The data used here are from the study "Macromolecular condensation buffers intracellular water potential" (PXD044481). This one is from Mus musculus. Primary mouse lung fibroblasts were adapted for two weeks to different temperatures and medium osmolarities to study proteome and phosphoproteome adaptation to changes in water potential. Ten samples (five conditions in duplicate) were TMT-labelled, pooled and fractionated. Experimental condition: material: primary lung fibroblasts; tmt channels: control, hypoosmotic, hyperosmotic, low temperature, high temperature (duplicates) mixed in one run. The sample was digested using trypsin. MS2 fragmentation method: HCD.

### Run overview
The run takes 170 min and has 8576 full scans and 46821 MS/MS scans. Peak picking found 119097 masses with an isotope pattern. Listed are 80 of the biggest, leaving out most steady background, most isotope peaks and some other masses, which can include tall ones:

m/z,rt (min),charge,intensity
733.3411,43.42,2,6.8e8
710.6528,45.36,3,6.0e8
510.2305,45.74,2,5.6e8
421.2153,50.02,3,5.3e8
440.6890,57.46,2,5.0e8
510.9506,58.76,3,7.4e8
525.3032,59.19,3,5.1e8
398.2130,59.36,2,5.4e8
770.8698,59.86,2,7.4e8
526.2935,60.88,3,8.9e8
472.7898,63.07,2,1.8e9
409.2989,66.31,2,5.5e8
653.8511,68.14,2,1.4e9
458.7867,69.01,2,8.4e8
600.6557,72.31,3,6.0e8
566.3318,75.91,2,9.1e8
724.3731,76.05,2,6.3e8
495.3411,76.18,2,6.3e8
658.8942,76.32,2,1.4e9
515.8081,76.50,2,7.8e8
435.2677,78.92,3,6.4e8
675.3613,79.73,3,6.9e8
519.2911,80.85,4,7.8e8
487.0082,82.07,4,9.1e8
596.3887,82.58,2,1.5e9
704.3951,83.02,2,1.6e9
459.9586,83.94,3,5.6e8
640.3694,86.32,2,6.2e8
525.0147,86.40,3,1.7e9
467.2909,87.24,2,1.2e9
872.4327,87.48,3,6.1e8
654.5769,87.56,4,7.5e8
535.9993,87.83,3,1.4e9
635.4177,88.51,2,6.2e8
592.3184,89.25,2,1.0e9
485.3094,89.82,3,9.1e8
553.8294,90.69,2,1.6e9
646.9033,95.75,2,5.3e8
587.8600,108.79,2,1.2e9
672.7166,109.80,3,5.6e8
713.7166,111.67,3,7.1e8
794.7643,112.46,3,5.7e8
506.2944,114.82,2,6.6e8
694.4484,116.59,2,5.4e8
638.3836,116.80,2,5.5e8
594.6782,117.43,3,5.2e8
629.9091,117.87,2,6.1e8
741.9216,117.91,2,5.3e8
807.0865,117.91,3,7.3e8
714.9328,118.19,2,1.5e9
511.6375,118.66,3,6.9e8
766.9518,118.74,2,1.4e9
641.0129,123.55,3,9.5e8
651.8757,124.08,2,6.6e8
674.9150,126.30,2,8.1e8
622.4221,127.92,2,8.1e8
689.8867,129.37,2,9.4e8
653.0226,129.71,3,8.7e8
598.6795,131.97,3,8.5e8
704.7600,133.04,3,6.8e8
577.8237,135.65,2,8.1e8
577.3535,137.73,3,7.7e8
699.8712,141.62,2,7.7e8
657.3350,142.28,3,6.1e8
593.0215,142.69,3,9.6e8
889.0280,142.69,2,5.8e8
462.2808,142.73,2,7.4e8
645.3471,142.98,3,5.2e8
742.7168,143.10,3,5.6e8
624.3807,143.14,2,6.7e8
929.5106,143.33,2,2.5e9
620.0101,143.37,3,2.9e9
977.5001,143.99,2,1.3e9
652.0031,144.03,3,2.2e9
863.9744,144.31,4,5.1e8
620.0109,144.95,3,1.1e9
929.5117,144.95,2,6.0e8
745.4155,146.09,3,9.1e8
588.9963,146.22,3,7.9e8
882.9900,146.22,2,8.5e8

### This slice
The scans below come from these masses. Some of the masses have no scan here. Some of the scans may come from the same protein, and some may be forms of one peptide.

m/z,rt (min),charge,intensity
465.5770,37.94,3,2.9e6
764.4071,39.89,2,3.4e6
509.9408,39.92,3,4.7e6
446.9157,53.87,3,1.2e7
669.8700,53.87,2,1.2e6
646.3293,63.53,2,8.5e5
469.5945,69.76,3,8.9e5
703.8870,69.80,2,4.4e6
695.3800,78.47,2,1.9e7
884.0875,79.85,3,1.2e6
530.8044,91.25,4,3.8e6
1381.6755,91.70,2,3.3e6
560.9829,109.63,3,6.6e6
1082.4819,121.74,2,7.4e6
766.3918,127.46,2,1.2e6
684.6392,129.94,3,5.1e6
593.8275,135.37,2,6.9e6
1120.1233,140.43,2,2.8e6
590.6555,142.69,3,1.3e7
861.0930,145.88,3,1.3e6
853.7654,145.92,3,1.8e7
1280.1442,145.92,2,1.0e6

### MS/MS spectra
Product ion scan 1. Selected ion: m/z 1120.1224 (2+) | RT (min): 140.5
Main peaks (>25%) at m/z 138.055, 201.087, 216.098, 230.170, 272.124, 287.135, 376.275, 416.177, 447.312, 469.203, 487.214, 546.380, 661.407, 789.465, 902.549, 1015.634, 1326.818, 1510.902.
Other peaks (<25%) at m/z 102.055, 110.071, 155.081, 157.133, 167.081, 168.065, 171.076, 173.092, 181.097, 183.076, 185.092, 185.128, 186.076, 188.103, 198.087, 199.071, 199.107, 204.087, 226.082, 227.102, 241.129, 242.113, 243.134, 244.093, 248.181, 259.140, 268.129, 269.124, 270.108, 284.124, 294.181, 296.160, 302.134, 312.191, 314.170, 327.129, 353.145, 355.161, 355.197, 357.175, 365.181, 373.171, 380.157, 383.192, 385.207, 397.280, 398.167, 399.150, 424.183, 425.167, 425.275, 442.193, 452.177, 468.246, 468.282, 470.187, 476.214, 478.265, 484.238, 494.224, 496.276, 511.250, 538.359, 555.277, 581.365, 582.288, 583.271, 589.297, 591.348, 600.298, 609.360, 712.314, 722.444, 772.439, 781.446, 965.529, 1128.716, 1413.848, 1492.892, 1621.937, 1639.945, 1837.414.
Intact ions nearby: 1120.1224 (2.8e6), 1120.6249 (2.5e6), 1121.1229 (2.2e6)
Peak labels: 376.275 y1; 447.312 y2; 546.380 y3; 661.407 y4; 789.465 y5; 902.549 y6; 1015.634 y7; 1128.716 y8; 1326.818 y10; 1413.848 y11; 1510.902 y12; 1639.945 y13; 216.098 b2; 287.135 b3; 416.177 b4; 487.214 b5; 600.298 b6; 772.439 y5-NH3; 1492.892 y12-H2O; 1621.937 y13-H2O; 198.087 b2-H2O; 199.071 b2-NH3; 269.124 b3-H2O; 270.108 b3-NH3; 398.167 b4-H2O; 399.150 b4-NH3; 469.203 b5-H2O; 470.187 b5-NH3; 582.288 b6-H2O; 583.271 b6-NH3; 712.314 b7-NH3; 188.103 a2; 259.140 a3; 155.081 internal TA-H2O; 157.133 internal AL-CO; 167.081 internal PS-H2O; 173.092 internal TA; 181.097 internal PT-H2O; 183.076 internal AE-H2O; 185.092 internal PS; 185.128 internal AL; 199.107 internal PT; 201.087 internal AE; 227.102 internal EP; 243.134 internal LE; 244.093 internal QD; 272.124 internal AEA; 284.124 internal TAE-H2O; 294.181 internal PTL-H2O; 296.160 internal EAL-H2O; 302.134 internal TAE; 312.191 internal PTL; 314.170 internal EAL; 357.175 internal LQD; 373.171 internal TAEA; 383.192 internal PSPT; 385.207 internal AEAL; 425.275 internal PTLI; 496.276 internal PSPTL; 538.359 internal PTLIL; 609.360 internal PSPTLI; 102.055 Imm-E; 230.170 cleaved tag
Top candidate: NTAEALEPSPTLILQDVAK[TMT6plex]
Confidence: 99%
Source protein: Tumor-associated glycoprotein E4 (Pvr, Q60977)

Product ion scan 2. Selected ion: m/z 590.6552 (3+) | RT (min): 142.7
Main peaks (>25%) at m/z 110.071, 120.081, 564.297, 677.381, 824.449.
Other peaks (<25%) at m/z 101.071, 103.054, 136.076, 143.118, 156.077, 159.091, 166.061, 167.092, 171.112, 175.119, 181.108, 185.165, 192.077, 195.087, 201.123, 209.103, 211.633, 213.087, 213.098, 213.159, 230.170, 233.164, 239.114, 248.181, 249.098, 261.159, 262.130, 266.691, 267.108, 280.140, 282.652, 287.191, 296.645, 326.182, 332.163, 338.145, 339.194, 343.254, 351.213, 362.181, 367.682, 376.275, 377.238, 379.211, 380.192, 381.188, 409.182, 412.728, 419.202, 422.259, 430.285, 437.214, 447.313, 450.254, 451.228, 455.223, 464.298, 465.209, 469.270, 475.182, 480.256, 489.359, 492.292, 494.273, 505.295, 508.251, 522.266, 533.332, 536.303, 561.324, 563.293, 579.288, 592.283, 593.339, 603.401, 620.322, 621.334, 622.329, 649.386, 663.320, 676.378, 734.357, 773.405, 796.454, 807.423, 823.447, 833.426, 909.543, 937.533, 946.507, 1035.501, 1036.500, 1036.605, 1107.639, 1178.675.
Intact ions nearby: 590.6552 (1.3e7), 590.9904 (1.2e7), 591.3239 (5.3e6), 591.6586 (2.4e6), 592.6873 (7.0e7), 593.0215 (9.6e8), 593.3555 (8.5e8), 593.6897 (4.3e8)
Peak labels: 156.077 y1; 213.098 y2; 326.182 y3; 455.223 y4; 592.283 y5; 296.645 y5²⁺; 663.320 y6; 332.163 y6²⁺; 734.357 y7; 367.682 y7²⁺; 833.426 y8; 946.507 y9; 287.191 b1; 450.254 b2; 564.297 b3; 677.381 b4; 824.449 b5; 937.533 b6; 1036.605 b7; 1107.639 b8; 1178.675 b9; 195.087 y2-H2O; 437.214 y4-H2O; 807.423 b5-NH3; 422.259 a2; 536.303 a3; 649.386 a4; 796.454 a5; 909.543 a6; 143.118 internal VA-CO; 171.112 internal VA; 181.108 internal AH-CO; 185.165 internal IV-CO; 209.103 internal AH; 213.159 internal IV; 233.164 internal LF-CO; 239.114 internal HE-CO; 249.098 internal HE-H2O; 261.159 internal LF; 267.108 internal HE; 280.140 internal AAH; 338.145 internal AHE; 362.181 internal HEL-H2O; 379.211 internal VAAH; 380.192 internal HEL; 409.182 internal AAHE; 451.228 internal AHEL; 110.071 Imm-H; 120.081 Imm-F; 136.076 Imm-Y; 230.170 cleaved tag
Top candidate: [TMT6plex]-GYNLFIVAAHELGH
Confidence: 99%
Source protein: Collagenase 3 (Mmp13, P33435)

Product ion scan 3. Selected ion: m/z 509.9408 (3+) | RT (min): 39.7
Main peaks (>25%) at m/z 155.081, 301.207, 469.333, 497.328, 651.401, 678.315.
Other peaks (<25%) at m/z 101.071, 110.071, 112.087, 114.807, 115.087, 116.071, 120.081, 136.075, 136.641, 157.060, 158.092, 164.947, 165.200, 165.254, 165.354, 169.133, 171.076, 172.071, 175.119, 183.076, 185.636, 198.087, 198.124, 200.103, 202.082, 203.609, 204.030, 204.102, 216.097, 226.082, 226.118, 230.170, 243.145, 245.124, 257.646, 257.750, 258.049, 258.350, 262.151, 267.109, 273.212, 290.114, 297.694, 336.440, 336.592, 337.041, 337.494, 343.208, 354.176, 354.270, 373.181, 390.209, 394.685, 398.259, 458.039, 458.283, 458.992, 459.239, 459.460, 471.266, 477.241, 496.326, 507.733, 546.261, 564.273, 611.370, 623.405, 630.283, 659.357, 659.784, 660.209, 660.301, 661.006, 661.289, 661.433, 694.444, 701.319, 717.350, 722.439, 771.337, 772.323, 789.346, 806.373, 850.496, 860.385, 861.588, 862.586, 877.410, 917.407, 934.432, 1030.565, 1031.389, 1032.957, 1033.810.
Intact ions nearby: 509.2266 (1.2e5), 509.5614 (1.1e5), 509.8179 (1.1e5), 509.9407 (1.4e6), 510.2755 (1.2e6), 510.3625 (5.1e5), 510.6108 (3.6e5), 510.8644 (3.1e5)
Peak labels: 175.119 y1; 262.151 y2; 390.209 y3; 477.241 y4; 564.273 y5; 678.315 y6; 806.373 y7; 877.410 y8; 934.432 y9; 301.207 b1; 398.259 b2; 497.328 b3; 651.401 b5; 722.439 b6; 850.496 b7; 158.092 y1-NH3; 245.124 y2-NH3; 373.181 y3-NH3; 546.261 y5-H2O; 660.301 y6-H2O; 661.289 y6-NH3; 789.346 y7-NH3; 394.685 y7-H2O²⁺; 860.385 y8-NH3; 917.407 y9-NH3; 507.733 y10-NH3²⁺; 273.212 a1; 469.333 a3; 623.405 a5; 694.444 a6; 155.081 internal PG; 198.087 internal SQ-H2O; 200.103 internal AQ; 202.082 internal NS; 216.097 internal SQ; 226.118 internal PGA; 354.176 internal PGAQ; 101.071 Imm-Q; 112.087 Imm-R-NH3; 230.170 cleaved tag
Top candidate: [TMT6plex]-APVPGAQNSSQSR
Confidence: 99%
Source protein: Stomatin-like protein 2, mitochondrial (Stoml2, Q99JB2)

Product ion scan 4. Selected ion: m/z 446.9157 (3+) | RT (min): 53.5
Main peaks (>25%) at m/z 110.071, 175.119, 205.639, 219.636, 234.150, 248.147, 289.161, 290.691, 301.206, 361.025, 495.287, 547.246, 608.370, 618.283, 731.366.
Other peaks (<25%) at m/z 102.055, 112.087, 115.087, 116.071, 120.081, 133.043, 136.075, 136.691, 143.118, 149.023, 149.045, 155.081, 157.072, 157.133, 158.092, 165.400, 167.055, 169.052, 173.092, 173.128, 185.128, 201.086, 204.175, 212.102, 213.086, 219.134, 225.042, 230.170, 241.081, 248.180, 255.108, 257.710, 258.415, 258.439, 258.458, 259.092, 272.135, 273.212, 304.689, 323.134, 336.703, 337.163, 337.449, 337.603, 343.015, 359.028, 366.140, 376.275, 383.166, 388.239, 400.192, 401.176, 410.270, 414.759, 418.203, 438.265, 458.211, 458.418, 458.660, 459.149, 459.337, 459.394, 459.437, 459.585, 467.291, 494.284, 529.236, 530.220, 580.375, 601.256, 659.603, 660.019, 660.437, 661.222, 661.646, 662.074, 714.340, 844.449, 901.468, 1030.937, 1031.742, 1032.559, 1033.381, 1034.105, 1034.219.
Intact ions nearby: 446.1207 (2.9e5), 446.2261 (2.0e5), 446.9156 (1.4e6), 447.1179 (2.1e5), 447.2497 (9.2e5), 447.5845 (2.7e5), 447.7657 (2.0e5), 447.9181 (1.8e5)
Peak labels: 175.119 y1; 289.161 y2; 418.203 y3; 547.246 y4; 618.283 y5; 731.366 y6; 844.449 y7; 901.468 y8; 301.206 b1; 438.265 b2; 219.636 b2²⁺; 495.287 b3; 248.147 b3²⁺; 608.370 b4; 304.689 b4²⁺; 158.092 y1-NH3; 272.135 y2-NH3; 400.192 y3-H2O; 401.176 y3-NH3; 529.236 y4-H2O; 530.220 y4-NH3; 601.256 y5-NH3; 714.340 y6-NH3; 1032.559 b8-H2O; 273.212 a1; 410.270 a2; 467.291 a3; 580.375 a4; 157.133 internal LA-CO; 173.092 internal AE-CO; 185.128 internal LA; 201.086 internal AE; 241.081 internal EE-H2O; 259.092 internal EE; 102.055 Imm-E; 110.071 Imm-H; 112.087 Imm-R-NH3; 230.170 cleaved tag
Top candidate: [TMT6plex]-AHGLLAEENR
Confidence: 99%
Source protein: Nuclear mitotic apparatus protein 1 (Numa1, E9Q7G0)

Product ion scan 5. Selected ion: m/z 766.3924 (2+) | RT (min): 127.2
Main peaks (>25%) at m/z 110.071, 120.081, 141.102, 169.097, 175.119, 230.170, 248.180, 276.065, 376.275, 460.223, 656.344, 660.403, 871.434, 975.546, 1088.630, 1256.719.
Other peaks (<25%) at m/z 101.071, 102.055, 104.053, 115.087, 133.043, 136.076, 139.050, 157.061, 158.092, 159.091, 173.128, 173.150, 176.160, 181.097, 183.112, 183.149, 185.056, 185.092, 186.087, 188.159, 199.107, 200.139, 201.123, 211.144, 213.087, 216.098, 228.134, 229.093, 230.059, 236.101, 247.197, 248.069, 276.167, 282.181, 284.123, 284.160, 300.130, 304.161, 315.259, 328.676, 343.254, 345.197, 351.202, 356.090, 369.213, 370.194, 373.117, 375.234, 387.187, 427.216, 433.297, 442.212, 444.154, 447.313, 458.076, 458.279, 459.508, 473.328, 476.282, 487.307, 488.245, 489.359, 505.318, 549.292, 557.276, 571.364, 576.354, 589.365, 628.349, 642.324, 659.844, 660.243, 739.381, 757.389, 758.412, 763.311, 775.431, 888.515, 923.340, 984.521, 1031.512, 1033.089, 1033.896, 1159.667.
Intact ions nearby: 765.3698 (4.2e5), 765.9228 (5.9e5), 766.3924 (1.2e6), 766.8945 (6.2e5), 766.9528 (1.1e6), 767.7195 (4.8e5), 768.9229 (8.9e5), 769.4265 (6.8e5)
Peak labels: 175.119 y1; 375.234 y3; 476.282 y4; 589.365 y5; 660.403 y6; 775.431 y7; 888.515 y8; 975.546 y9; 1088.630 y10; 1159.667 y11; 1256.719 y12; 276.065 b2; 373.117 b3; 444.154 b4; 158.092 y1-NH3; 133.043 a1; 248.069 a2; 757.389 p-H2O²⁺; 282.181 internal PAL; 284.123 internal DPA; 369.213 internal PALS; 387.187 internal SLDA
Top candidate: C[Carbamidomethyl]DPALSLDAITSLR
Confidence: 99%
Source protein: Collagenase 3 (Mmp13, P33435)

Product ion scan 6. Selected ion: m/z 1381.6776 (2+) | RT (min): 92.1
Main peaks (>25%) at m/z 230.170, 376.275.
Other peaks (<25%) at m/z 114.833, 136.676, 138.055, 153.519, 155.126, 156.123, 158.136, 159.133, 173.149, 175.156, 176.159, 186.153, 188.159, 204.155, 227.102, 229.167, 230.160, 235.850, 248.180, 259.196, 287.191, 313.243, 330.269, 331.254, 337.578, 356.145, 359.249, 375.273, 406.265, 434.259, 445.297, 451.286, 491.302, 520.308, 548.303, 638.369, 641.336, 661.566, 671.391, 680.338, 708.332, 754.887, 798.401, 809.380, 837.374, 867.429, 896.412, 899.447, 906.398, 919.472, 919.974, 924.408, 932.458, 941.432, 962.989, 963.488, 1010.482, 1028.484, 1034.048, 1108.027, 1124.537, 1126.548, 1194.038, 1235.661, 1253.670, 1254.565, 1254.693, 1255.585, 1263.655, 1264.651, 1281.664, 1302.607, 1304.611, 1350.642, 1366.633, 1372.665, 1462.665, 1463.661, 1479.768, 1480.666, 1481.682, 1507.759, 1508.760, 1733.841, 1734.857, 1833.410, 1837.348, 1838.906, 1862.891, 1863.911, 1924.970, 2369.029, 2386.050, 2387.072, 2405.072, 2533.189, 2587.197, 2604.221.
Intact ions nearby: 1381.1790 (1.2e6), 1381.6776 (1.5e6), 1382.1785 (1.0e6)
Peak labels: 376.275 y1; 491.302 y2; 638.369 y3; 798.401 y4; 899.447 y5; 1028.484 y6; 919.472 y11²⁺; 1924.970 y12; 962.989 y12²⁺; 287.191 b1; 434.259 b2; 548.303 b3; 708.332 b4; 837.374 b5; 924.408 b6; 1281.664 b7; 1507.759 b9; 1733.841 b11; 867.429 b11²⁺; 1862.891 b12; 2386.050 b16; 359.249 y1-NH3; 1010.482 y6-H2O; 1462.665 y10-H2O; 1463.661 y10-NH3; 906.398 b6-H2O; 1263.655 b7-H2O; 2369.029 b16-NH3; 259.196 a1; 406.265 a2; 520.308 a3; 680.338 a4; 809.380 a5; 896.412 a6; 1253.670 a7; 1479.768 a9; 1372.665 p-NH3²⁺; 227.102 internal PE; 356.145 internal EPE; 445.297 internal SK[TMT6plex]; 671.391 internal ESK[TMT6plex]P; 230.170 cleaved tag; 919.974 y11²⁺+i; 963.488 y12²⁺+i; 1264.651 b7-H2O+i; 1508.760 b9+i; 1734.857 b11+i; 1863.911 b12+i; 2387.072 b16+i
Top candidate: [TMT6plex]-GFNC[Carbamidomethyl]ESK[TMT6plex]PEPEETC[Carbamidomethyl]FDK[TMT6plex] isolated at M+1
Confidence: 99%
Source protein: Fibronectin (Fn1, P11276)

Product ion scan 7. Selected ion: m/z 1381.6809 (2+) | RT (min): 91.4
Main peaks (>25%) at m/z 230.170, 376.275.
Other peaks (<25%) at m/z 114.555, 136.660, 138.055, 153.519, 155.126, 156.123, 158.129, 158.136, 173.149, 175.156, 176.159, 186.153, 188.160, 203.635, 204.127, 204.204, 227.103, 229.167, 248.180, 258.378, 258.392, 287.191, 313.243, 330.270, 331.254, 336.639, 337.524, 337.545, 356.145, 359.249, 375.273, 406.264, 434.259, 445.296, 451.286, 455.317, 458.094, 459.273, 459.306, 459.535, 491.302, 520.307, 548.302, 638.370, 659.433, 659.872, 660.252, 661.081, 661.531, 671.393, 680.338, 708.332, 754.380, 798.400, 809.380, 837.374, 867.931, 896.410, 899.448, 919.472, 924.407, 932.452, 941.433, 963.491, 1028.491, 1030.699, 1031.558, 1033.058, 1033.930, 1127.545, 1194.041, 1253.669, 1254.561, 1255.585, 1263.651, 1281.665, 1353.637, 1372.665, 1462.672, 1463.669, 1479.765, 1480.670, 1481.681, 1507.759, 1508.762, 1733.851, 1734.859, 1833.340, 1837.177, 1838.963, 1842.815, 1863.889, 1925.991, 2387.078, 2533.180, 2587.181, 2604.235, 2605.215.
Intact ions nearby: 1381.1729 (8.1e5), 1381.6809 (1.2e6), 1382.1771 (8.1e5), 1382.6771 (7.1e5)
Peak labels: 376.275 y1; 491.302 y2; 638.370 y3; 798.400 y4; 899.448 y5; 1028.491 y6; 1480.670 y10; 919.472 y11²⁺; 287.191 b1; 434.259 b2; 548.302 b3; 708.332 b4; 837.374 b5; 924.407 b6; 1281.665 b7; 1507.759 b9; 754.380 b9²⁺; 1733.851 b11; 359.249 y1-NH3; 1462.672 y10-H2O; 1263.651 b7-H2O; 406.264 a2; 520.307 a3; 680.338 a4; 809.380 a5; 896.410 a6; 1253.669 a7; 1479.765 a9; 1372.665 p-NH3²⁺; 356.145 internal EPE; 671.393 internal ESK[TMT6plex]P; 230.170 cleaved tag; 1463.669 y10-H2O+i; 1481.681 y10+i; 1508.762 b9+i; 1734.859 b11+i
Top candidate: [TMT6plex]-GFNC[Carbamidomethyl]ESK[TMT6plex]PEPEETC[Carbamidomethyl]FDK[TMT6plex] isolated at M+1
Confidence: 99%
Source protein: Fibronectin (Fn1, P11276)

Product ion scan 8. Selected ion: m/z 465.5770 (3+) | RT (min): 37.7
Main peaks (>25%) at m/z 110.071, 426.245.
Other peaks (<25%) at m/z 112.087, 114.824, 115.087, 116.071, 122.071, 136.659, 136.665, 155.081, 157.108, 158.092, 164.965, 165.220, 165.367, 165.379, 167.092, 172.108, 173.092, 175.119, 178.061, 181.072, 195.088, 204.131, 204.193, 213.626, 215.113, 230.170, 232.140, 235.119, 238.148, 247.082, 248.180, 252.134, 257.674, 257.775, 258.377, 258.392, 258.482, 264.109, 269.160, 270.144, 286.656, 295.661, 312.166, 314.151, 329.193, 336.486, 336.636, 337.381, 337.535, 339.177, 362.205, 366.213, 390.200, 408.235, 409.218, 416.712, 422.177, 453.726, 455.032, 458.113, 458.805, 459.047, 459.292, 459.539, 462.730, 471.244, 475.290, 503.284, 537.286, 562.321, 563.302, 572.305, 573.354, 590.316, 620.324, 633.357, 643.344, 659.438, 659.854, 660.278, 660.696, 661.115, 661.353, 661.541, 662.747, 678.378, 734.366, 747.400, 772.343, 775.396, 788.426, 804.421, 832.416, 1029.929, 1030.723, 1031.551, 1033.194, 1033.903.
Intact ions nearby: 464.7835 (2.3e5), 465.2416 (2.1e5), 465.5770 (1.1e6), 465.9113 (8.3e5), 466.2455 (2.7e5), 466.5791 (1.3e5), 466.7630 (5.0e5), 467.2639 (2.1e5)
Peak labels: 175.119 y1; 232.140 y2; 329.193 y3; 426.245 y4; 213.626 y4²⁺; 563.302 y5; 620.324 y6; 734.366 y7; 390.200 b1; 503.284 b2; 590.316 b3; 661.353 b4; 775.396 b5; 832.416 b6; 157.108 y1-H2O; 158.092 y1-NH3; 215.113 y2-NH3; 312.166 y3-NH3; 408.235 y4-H2O; 409.218 y4-NH3; 572.305 b3-H2O; 643.344 b4-H2O; 362.205 a1; 475.290 a2; 562.321 a3; 633.357 a4; 747.400 a5; 804.421 a6; 155.081 internal PG; 167.092 internal GH-CO; 195.088 internal GH; 235.119 internal HP; 252.134 internal PPG; 110.071 Imm-H; 112.087 Imm-R-NH3; 230.170 cleaved tag
Top candidate: [TMT6plex]-C[Carbamidomethyl]ISANGHPPGR
Confidence: 99%
Source protein: Tumor-associated glycoprotein E4 (Pvr, Q60977)

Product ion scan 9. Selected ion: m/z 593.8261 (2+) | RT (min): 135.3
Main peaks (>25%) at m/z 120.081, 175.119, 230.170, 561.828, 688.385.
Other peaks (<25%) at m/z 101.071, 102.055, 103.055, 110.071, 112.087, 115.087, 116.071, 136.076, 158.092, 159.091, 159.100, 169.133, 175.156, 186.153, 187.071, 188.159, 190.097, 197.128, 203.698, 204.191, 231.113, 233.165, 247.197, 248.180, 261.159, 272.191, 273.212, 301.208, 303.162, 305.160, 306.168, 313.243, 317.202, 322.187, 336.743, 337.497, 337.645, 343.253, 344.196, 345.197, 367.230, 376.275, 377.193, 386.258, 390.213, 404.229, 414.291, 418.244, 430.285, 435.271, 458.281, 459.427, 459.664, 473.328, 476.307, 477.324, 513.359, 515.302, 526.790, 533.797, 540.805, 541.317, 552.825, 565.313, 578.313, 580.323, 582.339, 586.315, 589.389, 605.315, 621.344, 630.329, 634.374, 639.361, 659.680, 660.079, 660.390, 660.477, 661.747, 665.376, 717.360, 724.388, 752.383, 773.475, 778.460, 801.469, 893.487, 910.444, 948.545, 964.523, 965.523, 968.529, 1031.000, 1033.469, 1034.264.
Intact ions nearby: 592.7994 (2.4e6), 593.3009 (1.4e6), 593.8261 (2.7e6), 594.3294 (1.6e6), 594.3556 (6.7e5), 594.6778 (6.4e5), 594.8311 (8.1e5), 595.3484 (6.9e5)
Peak labels: 175.119 y1; 322.187 y2; 435.271 y3; 582.339 y4; 345.197 b1; 458.281 b2; 605.315 b3; 752.383 b4; 158.092 y1-NH3; 305.160 y2-NH3; 418.244 y3-NH3; 565.313 y4-NH3; 665.376 y5-CH4SO; 778.460 y6-CH4SO; 541.317 b3-CH4SO; 688.385 b4-CH4SO; 801.469 b5-CH4SO; 317.202 a1; 430.285 a2; 724.388 a4; 561.828 p-CH4SO²⁺; 112.087 Imm-R-NH3; 120.081 Imm-F; 230.170 cleaved tag
Top candidate: [TMT6plex]-DLM[Oxidation]FIFR
Confidence: 50%
Next best: [TMT6plex]-DIM[Oxidation]FLFR, probability 50%
Source protein: Collagenase 3 (Mmp13, P33435) (or a close relative)

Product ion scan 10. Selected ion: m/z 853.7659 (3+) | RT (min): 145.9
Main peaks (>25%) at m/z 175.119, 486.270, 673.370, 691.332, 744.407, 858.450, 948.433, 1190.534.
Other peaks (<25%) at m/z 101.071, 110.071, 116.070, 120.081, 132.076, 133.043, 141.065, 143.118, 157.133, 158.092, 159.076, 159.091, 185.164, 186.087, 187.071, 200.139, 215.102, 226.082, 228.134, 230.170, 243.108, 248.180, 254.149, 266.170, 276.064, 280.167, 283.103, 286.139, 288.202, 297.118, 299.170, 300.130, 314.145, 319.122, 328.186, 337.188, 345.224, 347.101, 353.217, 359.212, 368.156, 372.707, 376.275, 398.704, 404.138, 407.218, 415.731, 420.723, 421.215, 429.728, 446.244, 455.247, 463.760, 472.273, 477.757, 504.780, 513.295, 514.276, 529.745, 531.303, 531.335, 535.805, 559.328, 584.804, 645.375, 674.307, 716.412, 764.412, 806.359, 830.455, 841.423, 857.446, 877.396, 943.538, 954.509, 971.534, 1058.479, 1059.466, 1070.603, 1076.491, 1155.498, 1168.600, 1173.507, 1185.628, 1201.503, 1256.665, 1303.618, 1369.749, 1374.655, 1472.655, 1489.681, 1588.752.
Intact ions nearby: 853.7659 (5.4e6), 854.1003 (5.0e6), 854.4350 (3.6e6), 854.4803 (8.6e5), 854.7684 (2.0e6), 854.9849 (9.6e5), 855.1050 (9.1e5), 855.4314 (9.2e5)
Peak labels: 175.119 y1; 288.202 y2; 345.224 y3; 531.303 y4; 691.332 y5; 806.359 y6; 877.396 y7; 948.433 y8; 1076.491 y9; 1190.534 y10; 1303.618 y11; 1374.655 y12; 1489.681 y13; 1588.752 y14; 359.212 b1; 446.244 b2; 559.328 b3; 673.370 b4; 744.407 b5; 858.450 b6; 971.534 b7; 1070.603 b8; 1185.628 b9; 1256.665 b10; 1369.749 b11; 158.092 y1-NH3; 513.295 y4-H2O; 514.276 y4-NH3; 674.307 y5-NH3; 1058.479 y9-H2O; 1059.466 y9-NH3; 529.745 y9-H2O²⁺; 1173.507 y10-NH3; 1472.655 y13-NH3; 841.423 b6-NH3; 954.509 b7-NH3; 1168.600 b9-NH3; 531.335 a3; 645.375 a4; 716.412 a5; 830.455 a6; 943.538 a7; 159.076 internal DA-CO; 186.087 internal NA; 187.071 internal DA; 200.139 internal LN-CO; 215.102 internal VD; 228.134 internal LN; 243.108 internal NQ; 276.064 internal DC[Carbamidomethyl]; 286.139 internal VDA; 299.170 internal LNA; 300.130 internal NAN; 314.145 internal NQA; 328.186 internal IVD; 347.101 internal ADC[Carbamidomethyl]; 404.138 internal C[Carbamidomethyl]WG; 101.071 Imm-Q; 133.043 Imm-C(cam); 159.091 Imm-W; 230.170 cleaved tag
Top candidate: [TMT6plex]-ESLNANIVDAINQAADC[Carbamidomethyl]WGIR
Confidence: 99%
Source protein: Stomatin-like protein 2, mitochondrial (Stoml2, Q99JB2)

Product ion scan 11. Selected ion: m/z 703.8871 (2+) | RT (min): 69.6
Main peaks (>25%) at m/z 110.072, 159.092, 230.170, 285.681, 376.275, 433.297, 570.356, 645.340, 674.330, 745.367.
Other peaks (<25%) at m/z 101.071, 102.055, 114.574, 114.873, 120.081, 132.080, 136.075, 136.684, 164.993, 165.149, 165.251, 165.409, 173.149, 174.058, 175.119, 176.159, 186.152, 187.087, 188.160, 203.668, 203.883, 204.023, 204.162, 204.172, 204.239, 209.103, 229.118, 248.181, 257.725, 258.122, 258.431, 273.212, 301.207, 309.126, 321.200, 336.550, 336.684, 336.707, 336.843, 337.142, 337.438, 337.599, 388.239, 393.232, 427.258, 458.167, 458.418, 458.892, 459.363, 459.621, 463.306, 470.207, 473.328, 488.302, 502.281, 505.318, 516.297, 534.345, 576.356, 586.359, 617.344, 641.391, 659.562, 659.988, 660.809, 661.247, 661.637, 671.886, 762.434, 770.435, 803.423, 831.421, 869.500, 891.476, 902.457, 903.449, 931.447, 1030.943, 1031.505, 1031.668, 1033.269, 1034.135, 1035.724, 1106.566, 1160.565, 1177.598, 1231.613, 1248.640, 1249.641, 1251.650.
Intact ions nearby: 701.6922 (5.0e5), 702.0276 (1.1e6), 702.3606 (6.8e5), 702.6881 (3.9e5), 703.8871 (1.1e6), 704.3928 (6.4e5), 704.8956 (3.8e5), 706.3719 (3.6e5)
Peak labels: 376.275 y1; 505.318 y2; 576.356 y3; 762.434 y4; 891.476 y5; 1106.566 y7; 301.207 b1; 388.239 b2; 516.297 b3; 645.340 b4; 831.421 b5; 902.457 b6; 1031.505 b7; 273.212 a1; 488.302 a3; 617.344 a4; 803.423 a5; 101.071 Imm-Q; 102.055 Imm-E; 159.092 Imm-W; 230.170 cleaved tag
Top candidate: [TMT6plex]-ASQEWAEK[TMT6plex]
Confidence: 99%
Source protein: Nuclear mitotic apparatus protein 1 (Numa1, E9Q7G0)

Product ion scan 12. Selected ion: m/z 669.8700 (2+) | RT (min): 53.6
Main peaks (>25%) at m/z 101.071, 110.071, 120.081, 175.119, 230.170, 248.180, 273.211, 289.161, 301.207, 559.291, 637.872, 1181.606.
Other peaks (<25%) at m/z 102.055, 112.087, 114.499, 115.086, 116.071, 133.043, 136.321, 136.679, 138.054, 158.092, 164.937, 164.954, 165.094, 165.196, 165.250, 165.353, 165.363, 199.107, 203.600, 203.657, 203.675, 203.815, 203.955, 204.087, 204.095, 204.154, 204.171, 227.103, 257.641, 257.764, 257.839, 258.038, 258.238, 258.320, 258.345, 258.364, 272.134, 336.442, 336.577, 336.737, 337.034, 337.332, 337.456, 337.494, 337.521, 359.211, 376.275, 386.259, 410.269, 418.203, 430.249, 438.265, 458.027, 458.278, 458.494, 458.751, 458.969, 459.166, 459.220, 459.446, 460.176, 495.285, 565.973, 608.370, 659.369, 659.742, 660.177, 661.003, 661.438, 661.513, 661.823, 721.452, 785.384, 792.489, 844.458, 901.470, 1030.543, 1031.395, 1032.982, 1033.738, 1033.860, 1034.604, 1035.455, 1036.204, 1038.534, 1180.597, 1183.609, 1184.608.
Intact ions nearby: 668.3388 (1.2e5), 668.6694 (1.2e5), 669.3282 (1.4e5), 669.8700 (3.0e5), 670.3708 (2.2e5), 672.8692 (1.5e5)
Same neutral mass as scan 4, in a different charge state and at about the same time. Shared peaks include scan 4's b2, b3, b4, y1, y2, y3, y7 and y8.
Peak labels: 175.119 y1; 289.161 y2; 418.203 y3; 844.458 y7; 901.470 y8; 1038.534 y9; 301.207 b1; 438.265 b2; 495.285 b3; 608.370 b4; 721.452 b5; 792.489 b6; 158.092 y1-NH3; 272.134 y2-NH3; 273.211 a1; 410.269 a2; 102.055 Imm-E; 110.071 Imm-H; 112.087 Imm-R-NH3; 230.170 cleaved tag
Top candidate: [TMT6plex]-AHGLLAEENR
Confidence: 99%
Source protein: Nuclear mitotic apparatus protein 1 (Numa1, E9Q7G0)

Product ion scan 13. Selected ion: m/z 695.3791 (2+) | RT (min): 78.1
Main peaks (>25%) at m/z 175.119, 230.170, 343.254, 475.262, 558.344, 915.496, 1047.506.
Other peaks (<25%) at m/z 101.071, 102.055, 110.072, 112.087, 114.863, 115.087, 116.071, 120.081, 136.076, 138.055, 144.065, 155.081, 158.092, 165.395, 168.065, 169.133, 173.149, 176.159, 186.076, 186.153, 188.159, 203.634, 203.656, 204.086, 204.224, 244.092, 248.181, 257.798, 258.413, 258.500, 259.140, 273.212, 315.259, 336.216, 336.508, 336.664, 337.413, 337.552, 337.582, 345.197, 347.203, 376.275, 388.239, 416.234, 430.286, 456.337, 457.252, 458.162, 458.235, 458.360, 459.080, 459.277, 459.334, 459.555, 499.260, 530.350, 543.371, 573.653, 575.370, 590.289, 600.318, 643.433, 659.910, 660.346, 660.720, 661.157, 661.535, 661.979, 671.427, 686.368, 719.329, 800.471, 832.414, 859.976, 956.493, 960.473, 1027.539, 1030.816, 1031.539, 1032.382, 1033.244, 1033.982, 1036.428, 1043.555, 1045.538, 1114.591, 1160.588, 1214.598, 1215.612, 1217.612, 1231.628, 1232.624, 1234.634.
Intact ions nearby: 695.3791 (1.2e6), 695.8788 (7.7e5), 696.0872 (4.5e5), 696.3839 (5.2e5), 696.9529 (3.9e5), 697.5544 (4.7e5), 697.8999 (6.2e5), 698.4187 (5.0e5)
Peak labels: 175.119 y1; 347.203 y3; 475.262 y4; 590.289 y5; 719.329 y6; 832.414 y7; 960.473 y8; 1047.506 y9; 343.254 b1; 430.286 b2; 558.344 b3; 671.427 b4; 800.471 b5; 915.496 b6; 1043.555 b7; 1114.591 b8; 158.092 y1-NH3; 259.140 y2-NH3; 457.252 y4-H2O; 458.235 y4-NH3; 315.259 a1; 530.350 a3; 643.433 a4; 686.368 p-H2O²⁺; 101.071 Imm-Q; 102.055 Imm-E; 112.087 Imm-R-NH3; 230.170 cleaved tag
Top candidate: [TMT6plex]-LSQLEDQATR
Confidence: 99%
Source protein: Nuclear mitotic apparatus protein 1 (Numa1, E9Q7G0)

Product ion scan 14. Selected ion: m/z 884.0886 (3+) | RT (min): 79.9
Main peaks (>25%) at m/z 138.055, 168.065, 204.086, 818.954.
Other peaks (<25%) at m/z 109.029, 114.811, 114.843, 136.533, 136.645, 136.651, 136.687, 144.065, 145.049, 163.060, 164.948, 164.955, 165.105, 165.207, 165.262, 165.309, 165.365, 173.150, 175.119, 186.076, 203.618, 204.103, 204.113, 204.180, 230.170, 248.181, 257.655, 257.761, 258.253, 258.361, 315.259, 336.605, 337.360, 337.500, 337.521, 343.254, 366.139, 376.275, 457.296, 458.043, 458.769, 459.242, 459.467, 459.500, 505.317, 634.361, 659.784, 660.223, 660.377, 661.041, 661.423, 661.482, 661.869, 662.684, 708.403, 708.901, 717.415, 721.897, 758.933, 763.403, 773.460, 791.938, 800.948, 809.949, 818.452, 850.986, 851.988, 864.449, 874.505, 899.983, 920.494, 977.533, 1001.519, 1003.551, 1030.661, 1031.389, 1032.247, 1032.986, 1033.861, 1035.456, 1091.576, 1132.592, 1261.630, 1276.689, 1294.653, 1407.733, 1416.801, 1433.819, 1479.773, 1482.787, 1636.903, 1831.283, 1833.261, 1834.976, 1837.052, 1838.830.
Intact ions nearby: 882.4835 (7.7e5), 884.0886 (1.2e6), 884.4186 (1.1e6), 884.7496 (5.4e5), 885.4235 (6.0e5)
Peak labels: 376.275 y1; 505.317 y2; 634.361 y3; 763.403 y4; 864.449 y5; 977.533 y6; 1091.576 y7; 343.254 b1; 457.296 b2; 315.259 a1; 138.055 oxonium HexNAc fragment; 144.065 oxonium HexNAc fragment; 168.065 oxonium HexNAc-2H2O; 186.076 oxonium HexNAc-H2O; 204.086 oxonium HexNAc; 366.139 oxonium HexHexNAc; 717.415 Y0²⁺; 818.954 Y1²⁺; 920.494 Y2²⁺; 1001.519 Y3²⁺; 1433.819 Y0; 1636.903 Y1; 230.170 cleaved tag
Top candidate: [TMT6plex]-LN[Glycan:HexNAc2Hex5]LTEEEK[TMT6plex]
Confidence: 90%
Source protein: Carboxylic ester hydrolase (Ces2g, E9PV38)

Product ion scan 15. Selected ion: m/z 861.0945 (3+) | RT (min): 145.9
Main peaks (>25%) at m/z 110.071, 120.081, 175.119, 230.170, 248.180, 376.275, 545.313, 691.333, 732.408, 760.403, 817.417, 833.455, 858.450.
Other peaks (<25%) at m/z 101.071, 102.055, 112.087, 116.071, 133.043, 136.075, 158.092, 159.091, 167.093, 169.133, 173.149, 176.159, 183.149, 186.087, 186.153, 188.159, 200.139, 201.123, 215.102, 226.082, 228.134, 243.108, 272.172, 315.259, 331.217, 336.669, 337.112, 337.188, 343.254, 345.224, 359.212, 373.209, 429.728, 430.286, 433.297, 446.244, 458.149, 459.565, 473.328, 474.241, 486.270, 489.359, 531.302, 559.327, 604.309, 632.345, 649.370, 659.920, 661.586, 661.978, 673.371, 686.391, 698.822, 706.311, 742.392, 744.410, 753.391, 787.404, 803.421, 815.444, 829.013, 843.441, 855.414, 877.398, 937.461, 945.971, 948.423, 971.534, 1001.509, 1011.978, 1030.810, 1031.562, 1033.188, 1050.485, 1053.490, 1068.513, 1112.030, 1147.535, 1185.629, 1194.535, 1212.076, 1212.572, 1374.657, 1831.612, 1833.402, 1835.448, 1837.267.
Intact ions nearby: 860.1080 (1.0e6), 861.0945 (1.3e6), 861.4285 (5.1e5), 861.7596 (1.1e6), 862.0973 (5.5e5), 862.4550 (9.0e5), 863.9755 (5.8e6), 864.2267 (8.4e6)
Compared with scan 10, this peptide measures about 21.99 Da heavier. The peaks in common include scan 10's b6, b7, y1, y3, y4, y5, y7 and y12.
Peak labels: 175.119 y1; 345.224 y3; 531.302 y4; 691.333 y5; 877.398 y7; 1374.657 y12; 1011.978 y18²⁺; 1068.513 y19²⁺; 1112.030 y20²⁺; 359.212 b1; 446.244 b2; 559.327 b3; 673.371 b4; 744.410 b5; 858.450 b6; 971.534 b7; 158.092 y1-NH3; 331.217 a1; 855.414 p-NH3³⁺; 101.071 Imm-Q; 102.055 Imm-E; 112.087 Imm-R-NH3; 133.043 Imm-C(cam); 159.091 Imm-W; 230.170 cleaved tag
Top candidate: [TMT6plex]-ESLNANIVDAINQAADC[Carbamidomethyl]WGIR plus a sodium ion in place of a proton (+21.982 Da), site not determined
Confidence: 90%
Source protein: Stomatin-like protein 2, mitochondrial (Stoml2, Q99JB2)

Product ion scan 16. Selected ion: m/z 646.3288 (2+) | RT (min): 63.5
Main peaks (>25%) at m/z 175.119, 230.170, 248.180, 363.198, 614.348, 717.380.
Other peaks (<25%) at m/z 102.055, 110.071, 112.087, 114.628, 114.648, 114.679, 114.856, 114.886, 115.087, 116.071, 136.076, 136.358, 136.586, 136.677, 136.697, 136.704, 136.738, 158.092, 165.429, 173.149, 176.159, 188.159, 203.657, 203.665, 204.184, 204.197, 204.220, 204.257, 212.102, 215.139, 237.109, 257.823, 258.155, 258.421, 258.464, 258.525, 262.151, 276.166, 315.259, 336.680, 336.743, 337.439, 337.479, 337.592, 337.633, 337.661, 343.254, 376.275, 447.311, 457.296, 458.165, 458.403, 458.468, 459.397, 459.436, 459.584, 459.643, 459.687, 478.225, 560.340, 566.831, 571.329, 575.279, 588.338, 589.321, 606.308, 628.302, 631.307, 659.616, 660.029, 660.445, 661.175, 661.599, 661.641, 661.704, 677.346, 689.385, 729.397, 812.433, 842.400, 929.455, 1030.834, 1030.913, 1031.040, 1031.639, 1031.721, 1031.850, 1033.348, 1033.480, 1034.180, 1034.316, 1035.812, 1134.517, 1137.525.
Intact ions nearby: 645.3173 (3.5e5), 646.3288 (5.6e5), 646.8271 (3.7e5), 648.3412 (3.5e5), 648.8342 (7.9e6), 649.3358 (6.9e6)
Peak labels: 175.119 y1; 276.166 y2; 363.198 y3; 478.225 y4; 575.279 y5; 343.254 b1; 457.296 b2; 588.338 b3; 717.380 b4; 929.455 b6; 158.092 y1-NH3; 258.155 y2-H2O; 315.259 a1; 560.340 a3; 689.385 a4; 102.055 Imm-E; 112.087 Imm-R-NH3; 230.170 cleaved tag
Top candidate: [TMT6plex]-LNMEPN[Deamidated]STR
Confidence: 99%
Source protein: Tumor-associated glycoprotein E4 (Pvr, Q60977)

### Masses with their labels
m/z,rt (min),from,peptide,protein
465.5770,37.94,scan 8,[TMT6plex]-C[Carbamidomethyl]ISANGHPPGR,Pvr
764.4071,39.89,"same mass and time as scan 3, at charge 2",[TMT6plex]-APVPGAQNSSQSR,Stoml2
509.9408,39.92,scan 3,[TMT6plex]-APVPGAQNSSQSR,Stoml2
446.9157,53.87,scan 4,[TMT6plex]-AHGLLAEENR,Numa1
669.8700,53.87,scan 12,[TMT6plex]-AHGLLAEENR,Numa1
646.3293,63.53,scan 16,[TMT6plex]-LNMEPN[Deamidated]STR,Pvr
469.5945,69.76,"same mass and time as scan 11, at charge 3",[TMT6plex]-ASQEWAEK[TMT6plex],Numa1
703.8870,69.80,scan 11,[TMT6plex]-ASQEWAEK[TMT6plex],Numa1
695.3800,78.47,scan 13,[TMT6plex]-LSQLEDQATR,Numa1
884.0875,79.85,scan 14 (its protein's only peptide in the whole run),[TMT6plex]-LN[Glycan:HexNAc2Hex5]LTEEEK[TMT6plex],Ces2g (rests on one peptide)
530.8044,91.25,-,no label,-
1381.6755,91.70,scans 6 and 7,[TMT6plex]-GFNC[Carbamidomethyl]ESK[TMT6plex]PEPEETC[Carbamidomethyl]FDK[TMT6plex] isolated at M+1,Fn1
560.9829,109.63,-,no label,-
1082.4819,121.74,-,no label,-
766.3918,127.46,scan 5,C[Carbamidomethyl]DPALSLDAITSLR,Mmp13
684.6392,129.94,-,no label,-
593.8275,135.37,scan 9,[TMT6plex]-DLM[Oxidation]FIFR (I or L uncertain),Mmp13 (or a close relative)
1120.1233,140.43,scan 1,NTAEALEPSPTLILQDVAK[TMT6plex],Pvr
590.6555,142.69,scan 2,[TMT6plex]-GYNLFIVAAHELGH,Mmp13
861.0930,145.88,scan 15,[TMT6plex]-ESLNANIVDAINQAADC[Carbamidomethyl]WGIR with a sodium ion in place of a proton (+21.982 Da) (unlocalised),Stoml2
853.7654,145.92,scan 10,[TMT6plex]-ESLNANIVDAINQAADC[Carbamidomethyl]WGIR,Stoml2
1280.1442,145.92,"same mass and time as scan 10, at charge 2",[TMT6plex]-ESLNANIVDAINQAADC[Carbamidomethyl]WGIR,Stoml2

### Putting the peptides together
- Scans 1, 8 and 16: 3 peptides of Tumor-associated glycoprotein E4 (Pvr, Q60977). These scans cover residues 154-183 and 407-415 of its 415 residues.
- Scans 2, 5 and 9: 3 peptides of Collagenase 3 (Mmp13, P33435). These scans cover residues 214-227, 285-298 and 345-351 of its 472 residues. 1 of the peptides could also come from a close relative.
- Scans 3, 10 and 15: 2 peptides of Stomatin-like protein 2, mitochondrial (Stoml2, Q99JB2). These scans cover residues 151-171 and 322-334 of its 353 residues.
- Scans 4, 11, 12 and 13: 3 peptides of Nuclear mitotic apparatus protein 1 (Numa1, E9Q7G0). These scans cover residues 349-356, 385-394 and 1439-1448 of its 2094 residues.